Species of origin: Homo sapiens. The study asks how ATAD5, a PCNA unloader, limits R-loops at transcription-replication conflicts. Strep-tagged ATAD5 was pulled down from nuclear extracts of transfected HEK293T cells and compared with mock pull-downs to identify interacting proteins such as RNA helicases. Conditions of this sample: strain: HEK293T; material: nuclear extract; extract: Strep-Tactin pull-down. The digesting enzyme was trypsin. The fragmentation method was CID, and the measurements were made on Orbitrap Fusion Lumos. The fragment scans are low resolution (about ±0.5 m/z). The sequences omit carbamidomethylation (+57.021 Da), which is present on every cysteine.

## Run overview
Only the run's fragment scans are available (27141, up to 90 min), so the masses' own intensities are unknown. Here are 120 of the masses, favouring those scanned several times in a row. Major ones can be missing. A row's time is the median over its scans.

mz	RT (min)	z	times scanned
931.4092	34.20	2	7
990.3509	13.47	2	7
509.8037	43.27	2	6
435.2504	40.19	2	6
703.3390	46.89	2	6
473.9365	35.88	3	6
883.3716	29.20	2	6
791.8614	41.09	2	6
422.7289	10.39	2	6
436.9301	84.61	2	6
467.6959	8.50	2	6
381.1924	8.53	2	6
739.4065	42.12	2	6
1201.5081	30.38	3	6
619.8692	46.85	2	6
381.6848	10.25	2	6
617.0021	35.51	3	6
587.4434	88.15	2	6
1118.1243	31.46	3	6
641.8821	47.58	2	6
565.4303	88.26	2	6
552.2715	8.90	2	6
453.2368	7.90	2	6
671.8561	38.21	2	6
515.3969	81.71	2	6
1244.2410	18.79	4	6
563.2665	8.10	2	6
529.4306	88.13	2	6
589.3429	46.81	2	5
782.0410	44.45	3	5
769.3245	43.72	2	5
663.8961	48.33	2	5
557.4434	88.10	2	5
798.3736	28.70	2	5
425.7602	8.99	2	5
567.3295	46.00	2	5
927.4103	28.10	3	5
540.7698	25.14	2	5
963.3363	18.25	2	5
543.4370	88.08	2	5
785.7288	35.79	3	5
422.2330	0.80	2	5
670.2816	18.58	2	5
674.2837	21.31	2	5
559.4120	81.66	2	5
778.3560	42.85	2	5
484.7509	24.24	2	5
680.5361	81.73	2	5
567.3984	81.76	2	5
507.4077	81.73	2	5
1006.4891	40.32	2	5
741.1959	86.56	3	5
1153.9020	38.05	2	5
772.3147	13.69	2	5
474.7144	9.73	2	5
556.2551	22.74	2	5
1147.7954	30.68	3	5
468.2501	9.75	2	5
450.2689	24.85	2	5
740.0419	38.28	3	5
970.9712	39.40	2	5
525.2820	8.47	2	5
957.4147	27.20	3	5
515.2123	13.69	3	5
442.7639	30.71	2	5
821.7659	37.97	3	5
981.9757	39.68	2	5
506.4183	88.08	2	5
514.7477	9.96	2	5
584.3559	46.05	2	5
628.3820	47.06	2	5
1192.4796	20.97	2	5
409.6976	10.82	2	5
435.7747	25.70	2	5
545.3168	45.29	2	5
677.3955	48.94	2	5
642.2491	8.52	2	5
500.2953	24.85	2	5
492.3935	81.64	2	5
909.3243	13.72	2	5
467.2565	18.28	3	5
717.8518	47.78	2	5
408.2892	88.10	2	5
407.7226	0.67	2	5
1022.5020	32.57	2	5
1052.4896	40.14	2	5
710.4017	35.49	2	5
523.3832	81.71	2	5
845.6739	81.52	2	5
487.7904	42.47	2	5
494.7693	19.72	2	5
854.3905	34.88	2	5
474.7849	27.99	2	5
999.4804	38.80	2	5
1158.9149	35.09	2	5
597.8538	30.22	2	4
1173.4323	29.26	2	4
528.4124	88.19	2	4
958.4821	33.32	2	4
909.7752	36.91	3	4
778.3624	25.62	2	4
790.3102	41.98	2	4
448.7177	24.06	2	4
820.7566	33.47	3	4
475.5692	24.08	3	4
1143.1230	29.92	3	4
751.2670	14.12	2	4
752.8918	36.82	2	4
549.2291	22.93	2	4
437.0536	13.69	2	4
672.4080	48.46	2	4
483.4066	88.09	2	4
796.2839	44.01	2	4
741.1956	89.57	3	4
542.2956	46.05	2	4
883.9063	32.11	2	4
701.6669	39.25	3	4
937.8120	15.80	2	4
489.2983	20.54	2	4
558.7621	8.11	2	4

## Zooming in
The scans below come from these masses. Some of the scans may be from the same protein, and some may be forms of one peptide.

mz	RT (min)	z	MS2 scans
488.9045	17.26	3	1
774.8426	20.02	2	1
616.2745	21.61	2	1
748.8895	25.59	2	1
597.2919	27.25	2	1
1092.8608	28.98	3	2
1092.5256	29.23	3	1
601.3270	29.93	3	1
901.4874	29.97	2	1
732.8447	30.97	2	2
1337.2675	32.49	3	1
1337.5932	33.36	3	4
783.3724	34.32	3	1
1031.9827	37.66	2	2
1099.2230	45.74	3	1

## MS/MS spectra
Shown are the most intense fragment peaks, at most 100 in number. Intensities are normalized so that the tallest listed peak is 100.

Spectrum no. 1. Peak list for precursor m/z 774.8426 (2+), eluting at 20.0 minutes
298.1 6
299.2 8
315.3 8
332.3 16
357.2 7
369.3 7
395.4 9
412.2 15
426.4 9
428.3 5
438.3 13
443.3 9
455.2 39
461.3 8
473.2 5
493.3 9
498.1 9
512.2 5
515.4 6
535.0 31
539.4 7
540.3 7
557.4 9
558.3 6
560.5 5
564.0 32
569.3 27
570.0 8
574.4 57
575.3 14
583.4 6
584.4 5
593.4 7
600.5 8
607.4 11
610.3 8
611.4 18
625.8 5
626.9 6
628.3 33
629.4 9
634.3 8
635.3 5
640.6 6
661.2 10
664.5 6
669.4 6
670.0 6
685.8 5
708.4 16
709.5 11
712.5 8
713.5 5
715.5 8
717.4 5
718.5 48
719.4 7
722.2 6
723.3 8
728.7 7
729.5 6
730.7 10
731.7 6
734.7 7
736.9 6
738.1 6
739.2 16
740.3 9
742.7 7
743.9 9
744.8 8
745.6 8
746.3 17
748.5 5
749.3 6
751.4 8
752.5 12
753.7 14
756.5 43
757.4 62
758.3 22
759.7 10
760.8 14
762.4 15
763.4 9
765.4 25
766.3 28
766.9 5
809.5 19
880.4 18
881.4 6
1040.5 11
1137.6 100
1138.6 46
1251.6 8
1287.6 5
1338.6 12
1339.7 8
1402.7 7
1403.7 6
What each peak is: 493.3 [y4], 607.4 [y5], 708.4 [y6], 809.5 [y7], 880.4 [y8], 1040.5 [y9], 1137.6 [y10], 569.3 [y10++], 1251.6 [y11], 1338.6 [y12], 670.0 [y12++], 718.5 [y13++], 298.1 [b3], 412.2 [b4], 669.4 [b6], 1287.6 [b12], 1402.7 [b13], 395.4 [b4-NH3], 723.3 [b7-NH3], 881.4 [y8 iso1], 1138.6 [y10 iso1], 1339.7 [y12 iso1], 1403.7 [b13 iso1]
Top candidate: LPSNPCATTNACDK
Match probability: 99%

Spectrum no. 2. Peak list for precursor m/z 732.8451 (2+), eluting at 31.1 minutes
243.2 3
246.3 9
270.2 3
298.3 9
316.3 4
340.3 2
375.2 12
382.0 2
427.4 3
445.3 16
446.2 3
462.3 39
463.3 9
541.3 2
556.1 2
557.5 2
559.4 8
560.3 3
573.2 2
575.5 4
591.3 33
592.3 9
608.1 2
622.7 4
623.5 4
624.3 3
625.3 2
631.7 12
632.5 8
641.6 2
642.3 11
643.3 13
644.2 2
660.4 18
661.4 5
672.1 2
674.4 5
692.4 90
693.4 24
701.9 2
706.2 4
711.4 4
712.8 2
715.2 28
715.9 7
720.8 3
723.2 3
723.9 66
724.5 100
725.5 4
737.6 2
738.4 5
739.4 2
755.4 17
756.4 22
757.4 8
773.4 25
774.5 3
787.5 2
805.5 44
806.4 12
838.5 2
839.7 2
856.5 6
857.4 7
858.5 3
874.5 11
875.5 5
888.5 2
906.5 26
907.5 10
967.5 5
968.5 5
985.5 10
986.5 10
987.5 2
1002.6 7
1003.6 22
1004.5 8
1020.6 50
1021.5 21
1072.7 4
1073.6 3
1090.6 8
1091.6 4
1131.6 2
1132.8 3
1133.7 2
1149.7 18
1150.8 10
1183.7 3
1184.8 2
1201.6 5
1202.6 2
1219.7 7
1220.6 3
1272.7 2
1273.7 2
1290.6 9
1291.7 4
What each peak is: 246.3 [y2], 375.2 [y3], 462.3 [y4], 591.3 [y5], 692.4 [y6], 805.5 [y7], 906.5 [y8], 1020.6 [y9], 1149.7 [y10], 316.3 [b3], 445.3 [b4], 559.4 [b5], 660.4 [b6], 773.4 [b7], 874.5 [b8], 1003.6 [b9], 1090.6 [b10], 1219.7 [b11], 1290.6 [b12], 674.4 [y6-H2O], 787.5 [y7-H2O], 888.5 [y8-H2O], 1002.6 [y9-H2O], 1131.6 [y10-H2O], 298.3 [b3-H2O], 541.3 [b5-H2O], 642.3 [b6-H2O], 643.3 [b6-NH3], 755.4 [b7-H2O], 756.4 [b7-NH3], 856.5 [b8-H2O], 857.4 [b8-NH3], 985.5 [b9-H2O], 1201.6 [b11-H2O], 1272.7 [b12-H2O], 723.9 [p-H2O++], 446.2 [b4 iso1], 463.3 [y4 iso1], 560.3 [b5 iso1], 592.3 [y5 iso1], 644.2 [b6-NH3 iso1], 661.4 [b6 iso1], 693.4 [y6 iso1], 757.4 [b7-NH3 iso1], 774.5 [b7 iso1], 806.4 [y7 iso1], 858.5 [b8-NH3 iso1], 875.5 [b8 iso1], 907.5 [y8 iso1], 1004.5 [b9 iso1], 1021.5 [y9 iso1], 1091.6 [b10 iso1], 1150.8 [y10 iso1], 1220.6 [b11 iso1], 1291.7 [b12 iso1]
Top candidate: DSLENTLTESEAR
Match probability: 99%

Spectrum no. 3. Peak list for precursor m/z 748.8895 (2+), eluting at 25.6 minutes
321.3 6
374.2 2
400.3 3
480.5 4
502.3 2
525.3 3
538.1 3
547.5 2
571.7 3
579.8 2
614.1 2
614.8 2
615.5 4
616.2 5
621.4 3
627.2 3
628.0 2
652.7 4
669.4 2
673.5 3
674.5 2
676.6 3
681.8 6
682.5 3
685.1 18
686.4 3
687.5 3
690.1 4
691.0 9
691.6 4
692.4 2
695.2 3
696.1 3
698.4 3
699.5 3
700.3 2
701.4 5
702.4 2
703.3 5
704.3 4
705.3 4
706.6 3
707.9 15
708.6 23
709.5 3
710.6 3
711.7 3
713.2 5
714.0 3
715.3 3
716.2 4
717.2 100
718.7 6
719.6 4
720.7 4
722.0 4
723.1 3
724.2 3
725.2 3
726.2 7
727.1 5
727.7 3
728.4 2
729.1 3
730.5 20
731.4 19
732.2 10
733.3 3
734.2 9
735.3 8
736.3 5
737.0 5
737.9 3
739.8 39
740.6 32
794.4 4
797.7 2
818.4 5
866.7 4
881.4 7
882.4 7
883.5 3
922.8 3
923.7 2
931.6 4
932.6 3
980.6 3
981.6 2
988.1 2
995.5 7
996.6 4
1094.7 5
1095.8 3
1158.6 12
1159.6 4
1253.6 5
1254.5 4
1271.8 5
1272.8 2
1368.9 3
What each peak is: 621.4 [y5], 882.4 [y7], 995.5 [y8], 1158.6 [y9], 1271.8 [y10], 685.1 [y11++], 502.3 [b4], 615.5 [b5], 321.3 [b3-H2O], 739.8 [p-H2O++], 883.5 [y7 iso1], 996.6 [y8 iso1], 1159.6 [y9 iso1], 1272.8 [y10 iso1]
Top candidate: KPIYLM[Oxidation]NNFNAR
Match probability: 99%

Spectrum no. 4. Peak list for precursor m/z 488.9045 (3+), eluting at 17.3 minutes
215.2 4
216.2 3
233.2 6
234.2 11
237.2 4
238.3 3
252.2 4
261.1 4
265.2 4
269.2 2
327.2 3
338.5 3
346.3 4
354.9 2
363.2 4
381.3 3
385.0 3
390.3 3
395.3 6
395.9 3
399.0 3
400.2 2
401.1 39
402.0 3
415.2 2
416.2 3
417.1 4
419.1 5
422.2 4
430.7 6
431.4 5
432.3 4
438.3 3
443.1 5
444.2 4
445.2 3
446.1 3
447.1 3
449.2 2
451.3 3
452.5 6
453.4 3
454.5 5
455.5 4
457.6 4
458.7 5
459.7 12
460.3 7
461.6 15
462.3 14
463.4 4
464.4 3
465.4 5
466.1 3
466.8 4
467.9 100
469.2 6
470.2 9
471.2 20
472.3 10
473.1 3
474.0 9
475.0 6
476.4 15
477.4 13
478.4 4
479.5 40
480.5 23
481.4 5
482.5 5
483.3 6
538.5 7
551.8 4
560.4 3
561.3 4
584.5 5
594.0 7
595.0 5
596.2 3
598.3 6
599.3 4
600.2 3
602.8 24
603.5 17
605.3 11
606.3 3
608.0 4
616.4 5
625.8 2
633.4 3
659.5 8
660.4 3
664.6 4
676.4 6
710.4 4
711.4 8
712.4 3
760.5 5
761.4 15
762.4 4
What each peak is: 234.2 [y2], 363.2 [y3], 476.4 [y4], 605.3 [y5], 676.4 [y6], 602.8 [y10++], 659.5 [y11++], 261.1 [b2], 390.3 [b3], 606.3 [y5 iso1]
Top candidate: M[Oxidation]LERENAELESK
Match probability: 99%

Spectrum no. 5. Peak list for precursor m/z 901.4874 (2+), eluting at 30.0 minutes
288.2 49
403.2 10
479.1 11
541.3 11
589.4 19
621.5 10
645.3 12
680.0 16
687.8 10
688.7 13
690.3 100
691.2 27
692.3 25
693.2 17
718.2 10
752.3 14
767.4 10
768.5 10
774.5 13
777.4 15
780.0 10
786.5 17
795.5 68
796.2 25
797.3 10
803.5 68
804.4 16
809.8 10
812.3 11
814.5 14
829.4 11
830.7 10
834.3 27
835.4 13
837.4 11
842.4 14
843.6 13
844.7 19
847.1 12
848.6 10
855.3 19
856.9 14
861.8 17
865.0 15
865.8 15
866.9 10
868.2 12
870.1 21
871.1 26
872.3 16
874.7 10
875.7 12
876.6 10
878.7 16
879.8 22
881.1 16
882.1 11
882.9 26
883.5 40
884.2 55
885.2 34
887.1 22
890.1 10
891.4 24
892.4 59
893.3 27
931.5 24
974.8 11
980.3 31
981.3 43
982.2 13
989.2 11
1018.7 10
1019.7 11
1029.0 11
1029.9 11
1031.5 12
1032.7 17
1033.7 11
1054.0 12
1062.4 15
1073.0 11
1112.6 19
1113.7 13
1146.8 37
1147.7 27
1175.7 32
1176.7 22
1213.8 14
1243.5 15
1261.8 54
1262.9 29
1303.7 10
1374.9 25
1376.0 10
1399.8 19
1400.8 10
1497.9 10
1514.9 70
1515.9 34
What each peak is: 288.2 [y2], 403.2 [y3], 589.4 [y5], 690.3 [y6], 803.5 [y7], 931.5 [y8], 1032.7 [y9], 1146.8 [y10], 1261.8 [y11], 1374.9 [y12], 795.5 [y14++], 541.3 [b5], 1112.6 [b10], 1213.8 [b11], 1399.8 [b13], 1514.9 [b14], 1497.9 [b14-NH3], 786.5 [y7-NH3 or y14-H2O++], 892.4 [p-H2O++], 691.2 [y6 iso1], 804.4 [y7 iso1], 1033.7 [y9 iso1], 1113.7 [b10 iso1], 1147.7 [y10 iso1], 1262.9 [y11 iso1], 1376.0 [y12 iso1], 1400.8 [b13 iso1], 1515.9 [b14 iso1]
Top candidate: LVSQIDNTKLTADDLR
Match probability: 99%

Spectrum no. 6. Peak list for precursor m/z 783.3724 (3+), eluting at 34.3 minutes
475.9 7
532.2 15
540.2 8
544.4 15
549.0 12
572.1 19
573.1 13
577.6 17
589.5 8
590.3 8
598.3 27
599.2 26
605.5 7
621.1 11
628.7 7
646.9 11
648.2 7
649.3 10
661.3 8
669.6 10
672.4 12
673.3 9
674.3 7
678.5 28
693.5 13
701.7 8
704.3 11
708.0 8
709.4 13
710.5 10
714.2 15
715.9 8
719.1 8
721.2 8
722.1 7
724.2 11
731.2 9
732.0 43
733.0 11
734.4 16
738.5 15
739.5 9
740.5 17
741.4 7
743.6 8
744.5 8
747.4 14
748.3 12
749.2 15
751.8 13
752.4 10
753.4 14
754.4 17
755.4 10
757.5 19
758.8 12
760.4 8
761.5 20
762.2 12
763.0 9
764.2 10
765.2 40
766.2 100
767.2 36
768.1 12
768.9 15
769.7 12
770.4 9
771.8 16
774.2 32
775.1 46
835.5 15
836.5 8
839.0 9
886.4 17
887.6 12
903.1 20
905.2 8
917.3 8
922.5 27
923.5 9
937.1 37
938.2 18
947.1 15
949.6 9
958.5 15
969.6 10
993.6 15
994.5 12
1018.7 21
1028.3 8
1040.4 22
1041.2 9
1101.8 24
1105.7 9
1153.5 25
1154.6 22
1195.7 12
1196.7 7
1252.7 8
What each peak is: 544.4 [y4], 672.4 [y5], 835.5 [y6], 922.5 [y7], 993.6 [y8], 1153.5 [y9], 577.6 [y9++], 1252.7 [y10], 732.0 [y12++], 886.4 [b7], 549.0 [b9++], 1195.7 [b10], 678.5 [b11++], 714.2 [b12++], 839.0 [b14++], 903.1 [b15++], 1028.3 [b17++], 757.5 [b6 or b13++], 836.5 [y6 iso1], 887.6 [b7 iso1], 923.5 [y7 iso1], 994.5 [y8 iso1], 1154.6 [y9 iso1], 1196.7 [b10 iso1]
Top candidate: ERSQQQEPLVCASYQSYFK
Match probability: 99%

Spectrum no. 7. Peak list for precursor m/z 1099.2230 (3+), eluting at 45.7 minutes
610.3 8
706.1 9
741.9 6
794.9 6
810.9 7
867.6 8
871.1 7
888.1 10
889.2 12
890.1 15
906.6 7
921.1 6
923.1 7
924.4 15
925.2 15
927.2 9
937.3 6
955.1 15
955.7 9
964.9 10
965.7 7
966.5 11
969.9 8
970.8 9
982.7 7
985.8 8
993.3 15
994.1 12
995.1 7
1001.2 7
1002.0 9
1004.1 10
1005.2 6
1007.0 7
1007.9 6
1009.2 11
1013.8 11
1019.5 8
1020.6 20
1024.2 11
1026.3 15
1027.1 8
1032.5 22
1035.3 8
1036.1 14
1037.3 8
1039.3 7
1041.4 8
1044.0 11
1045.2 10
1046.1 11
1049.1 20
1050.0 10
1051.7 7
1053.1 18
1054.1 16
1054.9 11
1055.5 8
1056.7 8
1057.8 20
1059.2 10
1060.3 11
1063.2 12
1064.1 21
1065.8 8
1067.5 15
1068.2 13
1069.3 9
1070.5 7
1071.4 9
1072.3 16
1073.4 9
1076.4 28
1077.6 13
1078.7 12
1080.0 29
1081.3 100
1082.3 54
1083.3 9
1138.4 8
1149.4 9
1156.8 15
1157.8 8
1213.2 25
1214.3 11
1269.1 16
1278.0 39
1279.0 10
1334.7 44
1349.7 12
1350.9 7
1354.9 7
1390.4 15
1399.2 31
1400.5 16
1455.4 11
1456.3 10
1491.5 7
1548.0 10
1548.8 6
What each peak is: 906.6 [y8], 1020.6 [y9], 1149.4 [y10], 1349.7 [y12], 810.9 [y14++], 867.6 [y15++], 924.4 [y16++], 993.3 [y17++], 1057.8 [y18++], 1278.0 [y22++], 1334.7 [y23++], 1399.2 [y24++], 1491.5 [y26++], 610.3 [b6-H2O]
Top candidate: TVNALEIELQAQ[Deamidated]HNLRDSLENTLTESEAR
Match probability: 35%
Competing matches: TVNALEIELQAQHN[Deamidated]LRDSLENTLTESEAR - 25%; TVNALEIELQAQHNLRDSLENTLTESEAR at M+1 - 25%; TVNALEIELQ[Deamidated]AQHNLRDSLENTLTESEAR - 10%

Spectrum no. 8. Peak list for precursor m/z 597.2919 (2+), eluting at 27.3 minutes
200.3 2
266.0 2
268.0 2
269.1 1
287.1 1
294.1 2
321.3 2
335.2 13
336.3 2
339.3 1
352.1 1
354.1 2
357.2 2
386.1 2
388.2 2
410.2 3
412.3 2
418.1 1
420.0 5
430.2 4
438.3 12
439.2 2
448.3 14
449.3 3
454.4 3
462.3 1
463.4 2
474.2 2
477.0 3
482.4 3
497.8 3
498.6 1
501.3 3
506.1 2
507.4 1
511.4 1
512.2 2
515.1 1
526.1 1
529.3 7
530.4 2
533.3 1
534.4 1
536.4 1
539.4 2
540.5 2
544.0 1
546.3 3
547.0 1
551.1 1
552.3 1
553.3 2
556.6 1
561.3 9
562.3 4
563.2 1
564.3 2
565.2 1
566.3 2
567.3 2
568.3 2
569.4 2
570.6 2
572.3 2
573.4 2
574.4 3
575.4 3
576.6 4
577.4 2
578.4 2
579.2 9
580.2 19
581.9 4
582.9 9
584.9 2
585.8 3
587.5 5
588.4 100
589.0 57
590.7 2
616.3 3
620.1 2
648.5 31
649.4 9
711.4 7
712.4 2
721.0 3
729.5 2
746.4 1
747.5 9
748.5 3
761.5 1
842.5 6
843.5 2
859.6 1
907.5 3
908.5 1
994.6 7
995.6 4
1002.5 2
What each peak is: 335.2 [y2], 448.3 [y3], 561.3 [y4], 648.5 [y5], 747.5 [y6], 907.5 [y7], 454.4 [y7++], 994.6 [y8], 497.8 [y8++], 546.3 [b5], 430.2 [b4-NH3], 529.3 [b5-NH3], 616.3 [b6-NH3], 842.5 [b8-NH3], 588.4 [p-H2O++], 449.3 [y3 iso1], 530.4 [b5-NH3 iso1], 562.3 [y4 iso1], 649.4 [y5 iso1], 748.5 [y6 iso1], 843.5 [b8-NH3 iso1], 908.5 [y7 iso1], 995.6 [y8 iso1]
Top candidate: QASCVSLLCR
Match probability: 99%

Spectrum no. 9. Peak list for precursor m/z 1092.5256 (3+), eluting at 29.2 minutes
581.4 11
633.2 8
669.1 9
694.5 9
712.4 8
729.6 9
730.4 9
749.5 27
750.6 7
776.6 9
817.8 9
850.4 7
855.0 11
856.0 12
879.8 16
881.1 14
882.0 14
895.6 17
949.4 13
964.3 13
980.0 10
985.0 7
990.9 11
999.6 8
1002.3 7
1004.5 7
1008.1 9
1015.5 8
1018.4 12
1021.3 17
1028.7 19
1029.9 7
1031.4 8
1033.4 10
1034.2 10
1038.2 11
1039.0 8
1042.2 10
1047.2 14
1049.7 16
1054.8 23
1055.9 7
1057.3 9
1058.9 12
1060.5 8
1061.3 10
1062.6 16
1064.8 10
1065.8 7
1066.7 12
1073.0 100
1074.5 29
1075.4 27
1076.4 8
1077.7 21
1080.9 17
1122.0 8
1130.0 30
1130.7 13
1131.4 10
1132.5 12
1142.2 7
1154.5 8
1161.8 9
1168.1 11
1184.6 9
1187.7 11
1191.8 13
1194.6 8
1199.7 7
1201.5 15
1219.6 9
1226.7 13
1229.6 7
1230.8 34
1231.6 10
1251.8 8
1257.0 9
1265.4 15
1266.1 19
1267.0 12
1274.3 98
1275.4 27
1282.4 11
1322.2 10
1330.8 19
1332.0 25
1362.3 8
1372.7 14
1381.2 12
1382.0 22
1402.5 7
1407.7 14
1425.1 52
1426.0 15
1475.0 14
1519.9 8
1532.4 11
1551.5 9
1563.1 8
What each peak is: 581.4 [y5], 749.5 [y7], 633.2 [y11++], 895.6 [y17++], 964.3 [y18++], 1073.0 [y20++], 1130.0 [y21++], 1230.8 [y23++], 1274.3 [y24++], 1330.8 [y25++], 1381.2 [y26++], 1425.1 [y27++], 1132.5 [b11], 1551.5 [b30++], 712.4 [b7-NH3], 750.6 [y7 iso1]
Top candidate: ITNVSTISSNN[Deamidated]GCHPGGLTVNNCQPAGHVLR
Match probability: 80%
Competing matches: ITNVSTISSNNGCHPGGLTVNNCQ[Deamidated]PAGHVLR - 10%

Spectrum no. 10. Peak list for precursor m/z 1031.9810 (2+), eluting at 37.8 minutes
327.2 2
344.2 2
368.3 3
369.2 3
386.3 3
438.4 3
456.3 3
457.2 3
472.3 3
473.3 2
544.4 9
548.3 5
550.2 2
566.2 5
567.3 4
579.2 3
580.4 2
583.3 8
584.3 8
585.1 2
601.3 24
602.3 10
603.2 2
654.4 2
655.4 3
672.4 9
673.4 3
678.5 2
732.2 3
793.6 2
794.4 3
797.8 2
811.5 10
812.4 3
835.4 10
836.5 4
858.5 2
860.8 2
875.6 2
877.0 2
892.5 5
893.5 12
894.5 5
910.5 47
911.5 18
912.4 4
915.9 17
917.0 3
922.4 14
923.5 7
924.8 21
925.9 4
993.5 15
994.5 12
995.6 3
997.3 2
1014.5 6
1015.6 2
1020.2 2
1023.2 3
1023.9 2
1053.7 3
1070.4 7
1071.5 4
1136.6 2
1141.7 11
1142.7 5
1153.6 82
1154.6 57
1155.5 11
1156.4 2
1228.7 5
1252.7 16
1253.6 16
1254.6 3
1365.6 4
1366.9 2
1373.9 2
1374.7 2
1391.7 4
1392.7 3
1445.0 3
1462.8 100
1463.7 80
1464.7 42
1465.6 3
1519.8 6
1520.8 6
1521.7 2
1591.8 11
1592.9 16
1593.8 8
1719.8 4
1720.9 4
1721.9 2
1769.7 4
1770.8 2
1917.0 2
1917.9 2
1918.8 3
Against scan 6, the neutral mass is about 285.15 Da lighter. The peaks in common include scan 6's y4, y5, y6, y7, y8, y9 and y10. Moved by the same mass: that scan's b7 to 601.3 (b5 here), b10 to 910.5 (b8 here).
What each peak is: 457.2 [y3], 544.4 [y4], 672.4 [y5], 835.4 [y6], 922.4 [y7], 993.5 [y8], 1153.6 [y9], 1252.7 [y10], 1365.6 [y11], 1462.8 [y12], 1591.8 [y13], 1719.8 [y14], 924.8 [y15++], 344.2 [b3], 472.3 [b4], 601.3 [b5], 811.5 [b7], 910.5 [b8], 1070.4 [b9], 1141.7 [b10], 1228.7 [b11], 1391.7 [b12], 1519.8 [b13], 1769.7 [b15], 654.4 [y5-H2O], 655.4 [y5-NH3], 327.2 [b3-NH3], 583.3 [b5-H2O], 584.3 [b5-NH3], 794.4 [b7-NH3], 892.5 [b8-H2O], 893.5 [b8-NH3], 1023.2 [p-H2O++], 602.3 [b5 iso1], 673.4 [y5 iso1], 812.4 [b7 iso1], 836.5 [y6 iso1], 894.5 [b8-NH3 iso1], 911.5 [b8 iso1], 923.5 [y7 iso1], 994.5 [y8 iso1], 1071.5 [b9 iso1], 1142.7 [b10 iso1], 1154.6 [y9 iso1], 1253.6 [y10 iso1], 1392.7 [b12 iso1], 1463.7 [y12 iso1], 1520.8 [b13 iso1], 1720.9 [y14 iso1], 1770.8 [b15 iso1]
Top candidate: SQQQEPLVCASYQSYFK
Match probability: 99%

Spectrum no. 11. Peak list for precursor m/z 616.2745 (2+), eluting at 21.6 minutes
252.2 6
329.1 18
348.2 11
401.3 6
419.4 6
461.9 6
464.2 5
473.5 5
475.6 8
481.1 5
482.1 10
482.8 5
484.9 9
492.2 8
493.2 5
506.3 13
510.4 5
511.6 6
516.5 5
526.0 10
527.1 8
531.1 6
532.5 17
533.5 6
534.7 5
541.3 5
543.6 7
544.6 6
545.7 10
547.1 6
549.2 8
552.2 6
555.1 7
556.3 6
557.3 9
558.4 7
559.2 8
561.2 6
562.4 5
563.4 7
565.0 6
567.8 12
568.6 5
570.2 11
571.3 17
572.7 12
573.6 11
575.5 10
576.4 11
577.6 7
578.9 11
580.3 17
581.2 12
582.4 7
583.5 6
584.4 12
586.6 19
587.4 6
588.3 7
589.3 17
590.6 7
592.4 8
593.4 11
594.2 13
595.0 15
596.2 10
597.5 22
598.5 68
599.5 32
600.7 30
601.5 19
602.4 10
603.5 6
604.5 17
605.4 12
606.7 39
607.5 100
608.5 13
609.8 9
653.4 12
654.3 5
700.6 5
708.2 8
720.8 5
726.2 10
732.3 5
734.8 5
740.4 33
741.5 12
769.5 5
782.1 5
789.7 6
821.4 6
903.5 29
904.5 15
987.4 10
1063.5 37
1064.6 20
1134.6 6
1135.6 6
What each peak is: 419.4 [y4], 506.3 [y5], 653.4 [y6], 740.4 [y7], 903.5 [y8], 1063.5 [y9], 532.5 [y9++], 1134.6 [y10], 567.8 [y10++], 329.1 [b3], 492.2 [b4], 401.3 [y4-H2O], 561.2 [b5-H2O], 464.2 [a4], 607.5 [p-H2O++], 654.3 [y6 iso1], 741.5 [y7 iso1], 904.5 [y8 iso1], 1064.6 [y9 iso1]
Top candidate: PACYSFSSGQK
Match probability: 99%

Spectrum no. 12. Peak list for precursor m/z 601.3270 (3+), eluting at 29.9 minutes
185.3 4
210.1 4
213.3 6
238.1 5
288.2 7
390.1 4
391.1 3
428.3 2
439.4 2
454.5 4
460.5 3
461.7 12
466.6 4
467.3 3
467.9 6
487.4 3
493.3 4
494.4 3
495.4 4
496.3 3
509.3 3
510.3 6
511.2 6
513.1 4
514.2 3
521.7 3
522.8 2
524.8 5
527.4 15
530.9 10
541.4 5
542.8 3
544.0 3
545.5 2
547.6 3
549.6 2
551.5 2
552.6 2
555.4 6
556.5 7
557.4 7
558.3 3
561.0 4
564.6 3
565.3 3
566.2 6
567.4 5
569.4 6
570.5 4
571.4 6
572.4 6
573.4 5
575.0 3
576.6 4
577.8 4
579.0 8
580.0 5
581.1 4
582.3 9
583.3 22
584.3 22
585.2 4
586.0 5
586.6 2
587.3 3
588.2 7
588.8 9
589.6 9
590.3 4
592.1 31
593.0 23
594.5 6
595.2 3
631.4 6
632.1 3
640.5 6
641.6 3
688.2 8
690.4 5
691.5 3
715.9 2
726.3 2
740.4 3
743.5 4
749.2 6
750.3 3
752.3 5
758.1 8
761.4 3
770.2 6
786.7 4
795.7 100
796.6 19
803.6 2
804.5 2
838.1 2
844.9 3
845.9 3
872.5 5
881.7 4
The same neutral mass as scan 5, in a different charge state and at about the same time. The peaks in common include that scan's b5, y2, y6, y7 and y14++.
What each peak is: 288.2 [y2], 690.4 [y6], 803.6 [y7], 795.7 [y14++], 530.9 [y14+++], 213.3 [b2], 428.3 [b4], 541.4 [b5], 758.1 [b14++], 691.5 [y6 iso1]
Top candidate: LVSQIDNTKLTADDLR
Match probability: 99%

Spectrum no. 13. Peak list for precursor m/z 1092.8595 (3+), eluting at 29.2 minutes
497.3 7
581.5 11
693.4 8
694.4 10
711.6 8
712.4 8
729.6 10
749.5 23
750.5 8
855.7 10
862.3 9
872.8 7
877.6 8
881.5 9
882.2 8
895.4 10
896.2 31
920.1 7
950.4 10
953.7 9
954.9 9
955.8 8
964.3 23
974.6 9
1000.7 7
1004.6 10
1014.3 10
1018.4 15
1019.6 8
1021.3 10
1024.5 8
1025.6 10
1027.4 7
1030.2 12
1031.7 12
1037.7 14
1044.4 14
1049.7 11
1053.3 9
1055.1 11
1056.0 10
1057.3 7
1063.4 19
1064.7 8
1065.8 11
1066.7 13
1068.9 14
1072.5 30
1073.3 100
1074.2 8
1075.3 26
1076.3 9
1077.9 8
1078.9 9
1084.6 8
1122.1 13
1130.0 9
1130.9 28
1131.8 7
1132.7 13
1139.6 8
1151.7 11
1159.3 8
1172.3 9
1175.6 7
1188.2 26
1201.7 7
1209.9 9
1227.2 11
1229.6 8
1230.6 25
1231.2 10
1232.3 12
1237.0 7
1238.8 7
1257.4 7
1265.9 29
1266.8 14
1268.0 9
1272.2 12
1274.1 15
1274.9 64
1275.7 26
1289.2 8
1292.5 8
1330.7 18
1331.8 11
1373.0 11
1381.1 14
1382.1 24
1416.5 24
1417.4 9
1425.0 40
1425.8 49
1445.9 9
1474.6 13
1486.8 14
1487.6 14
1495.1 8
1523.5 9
What each peak is: 581.5 [y5], 749.5 [y7], 877.6 [y8], 1037.7 [y9], 1151.7 [y10], 964.3 [y18++], 1044.4 [y19++], 1072.5 [y20++], 1130.0 [y21++], 1230.6 [y23++], 1274.1 [y24++], 1330.7 [y25++], 1425.0 [y27++], 1474.6 [y28++], 729.6 [b7], 1132.7 [b11], 1486.8 [b14], 1495.1 [b29++], 497.3 [b5-H2O], 1000.7 [b10-NH3], 1265.9 [y11 or y24-NH3++], 750.5 [y7 iso1], 1487.6 [b14 iso1]
Top candidate: ITNVSTISSNN[Deamidated]GCHPGGLTVNNCQPAGHVLR at M+1
Match probability: 70%
Competing matches: ITNVSTISSN[Deamidated]NGCHPGGLTVNNCQPAGHVLR at M+1 - 5%; ITNVSTISSNNGCHPGGLTVN[Deamidated]NCQPAGHVLR at M+1 - 5%

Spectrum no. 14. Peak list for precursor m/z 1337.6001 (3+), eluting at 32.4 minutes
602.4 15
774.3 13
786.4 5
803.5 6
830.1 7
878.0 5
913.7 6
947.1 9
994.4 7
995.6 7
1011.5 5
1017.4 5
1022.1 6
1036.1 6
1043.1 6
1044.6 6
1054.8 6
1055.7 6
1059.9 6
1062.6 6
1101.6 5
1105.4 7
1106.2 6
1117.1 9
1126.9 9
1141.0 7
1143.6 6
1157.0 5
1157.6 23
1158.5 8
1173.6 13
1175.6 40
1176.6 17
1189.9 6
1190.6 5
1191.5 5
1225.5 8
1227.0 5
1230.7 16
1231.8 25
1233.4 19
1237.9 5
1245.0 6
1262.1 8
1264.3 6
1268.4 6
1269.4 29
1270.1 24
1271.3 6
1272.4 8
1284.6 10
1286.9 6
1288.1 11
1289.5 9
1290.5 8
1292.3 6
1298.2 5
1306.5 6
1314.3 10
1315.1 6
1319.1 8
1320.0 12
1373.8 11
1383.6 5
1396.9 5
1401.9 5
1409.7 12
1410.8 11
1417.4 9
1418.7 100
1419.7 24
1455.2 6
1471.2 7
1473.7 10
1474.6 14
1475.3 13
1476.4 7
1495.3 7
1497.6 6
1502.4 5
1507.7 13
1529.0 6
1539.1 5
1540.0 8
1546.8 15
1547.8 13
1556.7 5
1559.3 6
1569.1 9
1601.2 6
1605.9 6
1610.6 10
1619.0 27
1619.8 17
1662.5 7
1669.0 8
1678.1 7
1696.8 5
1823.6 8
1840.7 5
What each peak is: 602.4 [y5], 803.5 [y7], 1173.6 [y10], 1230.7 [y11], 1418.7 [y13], 1546.8 [y14], 1141.0 [y21++], 1475.3 [y27++], 774.3 [b7], 1062.6 [b9], 1473.7 [b13], 1409.7 [y26-H2O++], 1044.6 [b9-H2O], 1157.6 [b10-H2O], 1288.1 [b23-H2O++], 947.1 [y17++ or b26+++], 1175.6 [b10 or b21++], 1233.4 [b22++ or y33+++], 1547.8 [y14 iso1]
Top candidate: SLLESEDCKLPSNPCATTN[Deamidated]ACDKSTGPCISNPCGLR
Match probability: 40%
Competing matches: SLLESEDCKLPSNPCATTNACDKSTGPCISNPCGLR at M+1 - 20%; SLLESEDCKLPSNPCATTNACDKSTGPCISN[Deamidated]PCGLR - 5%

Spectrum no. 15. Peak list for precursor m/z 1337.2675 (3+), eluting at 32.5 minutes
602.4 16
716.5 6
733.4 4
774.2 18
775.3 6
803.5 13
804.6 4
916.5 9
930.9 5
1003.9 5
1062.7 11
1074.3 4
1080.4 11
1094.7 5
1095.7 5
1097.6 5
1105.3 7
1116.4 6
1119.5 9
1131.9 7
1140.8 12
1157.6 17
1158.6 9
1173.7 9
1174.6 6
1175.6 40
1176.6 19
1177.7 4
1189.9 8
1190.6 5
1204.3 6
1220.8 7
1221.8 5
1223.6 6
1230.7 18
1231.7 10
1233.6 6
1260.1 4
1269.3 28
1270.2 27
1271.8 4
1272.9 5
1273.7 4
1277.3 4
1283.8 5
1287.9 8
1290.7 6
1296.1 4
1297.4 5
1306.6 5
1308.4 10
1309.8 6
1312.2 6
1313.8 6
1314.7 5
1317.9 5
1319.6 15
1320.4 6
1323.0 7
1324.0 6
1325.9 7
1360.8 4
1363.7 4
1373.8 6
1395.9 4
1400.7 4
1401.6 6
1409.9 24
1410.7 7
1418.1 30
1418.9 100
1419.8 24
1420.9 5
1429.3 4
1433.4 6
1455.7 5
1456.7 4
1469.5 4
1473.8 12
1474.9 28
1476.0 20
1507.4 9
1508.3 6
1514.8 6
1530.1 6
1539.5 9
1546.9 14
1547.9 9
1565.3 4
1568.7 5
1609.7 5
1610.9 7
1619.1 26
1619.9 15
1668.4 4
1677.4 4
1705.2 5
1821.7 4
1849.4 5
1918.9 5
What each peak is: 602.4 [y5], 716.5 [y6], 803.5 [y7], 1173.7 [y10], 1230.7 [y11], 1546.9 [y14], 774.2 [y14++], 1105.3 [y20++], 1140.8 [y21++], 1220.8 [y22++], 1269.3 [y23++], 1418.1 [y26++], 1474.9 [y27++], 1619.1 [y29++], 1189.9 [y32+++], 1308.4 [y35+++], 1175.6 [b10], 1473.8 [b13], 1313.8 [y12-H2O], 1157.6 [b10-H2O], 916.5 [y8 or b8-H2O], 804.6 [y7 iso1], 1174.6 [y10 iso1], 1176.6 [b10 iso1], 1231.7 [y11 iso1]
Top candidate: SLLESEDCKLPSNPCATTNACDKSTGPCISNPCGLR
Match probability: 99%

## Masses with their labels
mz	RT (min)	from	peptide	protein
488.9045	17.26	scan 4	M[Oxidation]LERENAELESK	KRT39 (or a close relative), a contaminant
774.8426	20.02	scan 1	LPSNPCATTNACDK	KRT33A (or a close relative), a contaminant
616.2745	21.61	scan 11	PACYSFSSGQK	KRTAP10-9 (or a close relative), a contaminant
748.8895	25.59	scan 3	KPIYLM[Oxidation]NNFNAR	KRT39 (or a close relative), a contaminant
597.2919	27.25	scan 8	QASCVSLLCR	KRTAP10-9 (or a close relative), a contaminant
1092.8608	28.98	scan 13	ITNVSTISSNN[Deamidated]GCHPGGLTVNNCQPAGHVLR at M+1 (uncertain)	KRT39 (or a close relative), a contaminant
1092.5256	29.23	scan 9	ITNVSTISSNN[Deamidated]GCHPGGLTVNNCQPAGHVLR (site uncertain)	KRT39 (or a close relative), a contaminant
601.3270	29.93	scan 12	LVSQIDNTKLTADDLR	KRT39 (or a close relative), a contaminant
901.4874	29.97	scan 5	LVSQIDNTKLTADDLR	KRT39 (or a close relative), a contaminant
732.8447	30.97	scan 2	DSLENTLTESEAR	KRT33A (or a close relative), a contaminant
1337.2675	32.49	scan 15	SLLESEDCKLPSNPCATTNACDKSTGPCISNPCGLR	KRT33A (or a close relative), a contaminant
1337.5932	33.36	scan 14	SLLESEDCKLPSNPCATTN[Deamidated]ACDKSTGPCISNPCGLR (only a guess)	KRT33A (or a close relative), a contaminant, if the peptide is right
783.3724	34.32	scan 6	ERSQQQEPLVCASYQSYFK	KRT33A (or a close relative), a contaminant
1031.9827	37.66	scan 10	SQQQEPLVCASYQSYFK	KRT33A (or a close relative), a contaminant
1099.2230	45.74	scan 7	TVNALEIELQAQ[Deamidated]HNLRDSLENTLTESEAR (modification uncertain)	KRT33A (or a close relative), a contaminant

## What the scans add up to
- Scans 1, 2, 6, 7, 10 and 15: 6 peptides of Keratin, type I cuticular Ha3-I (KRT33A, O76009), a common contaminant. These scans cover residues 90-108, 278-306 and 358-393 of its 404 residues. 2 of the peptides could also come from a close relative. Scan 14 may belong here too.
- Scans 3, 4, 5, 9, 12 and 13: 4 peptides of Keratin, type I cytoskeletal 39 (KRT39, Q6A163), a common contaminant. These scans cover residues 22-52, 68-79, 116-127 and 167-182 of its 491 residues.
- Scans 8 and 11: 2 peptides of Keratin-associated protein 10-9 (KRTAP10-9, P60411), a common contaminant. These scans cover residues 264-273 and 279-289 of its 292 residues.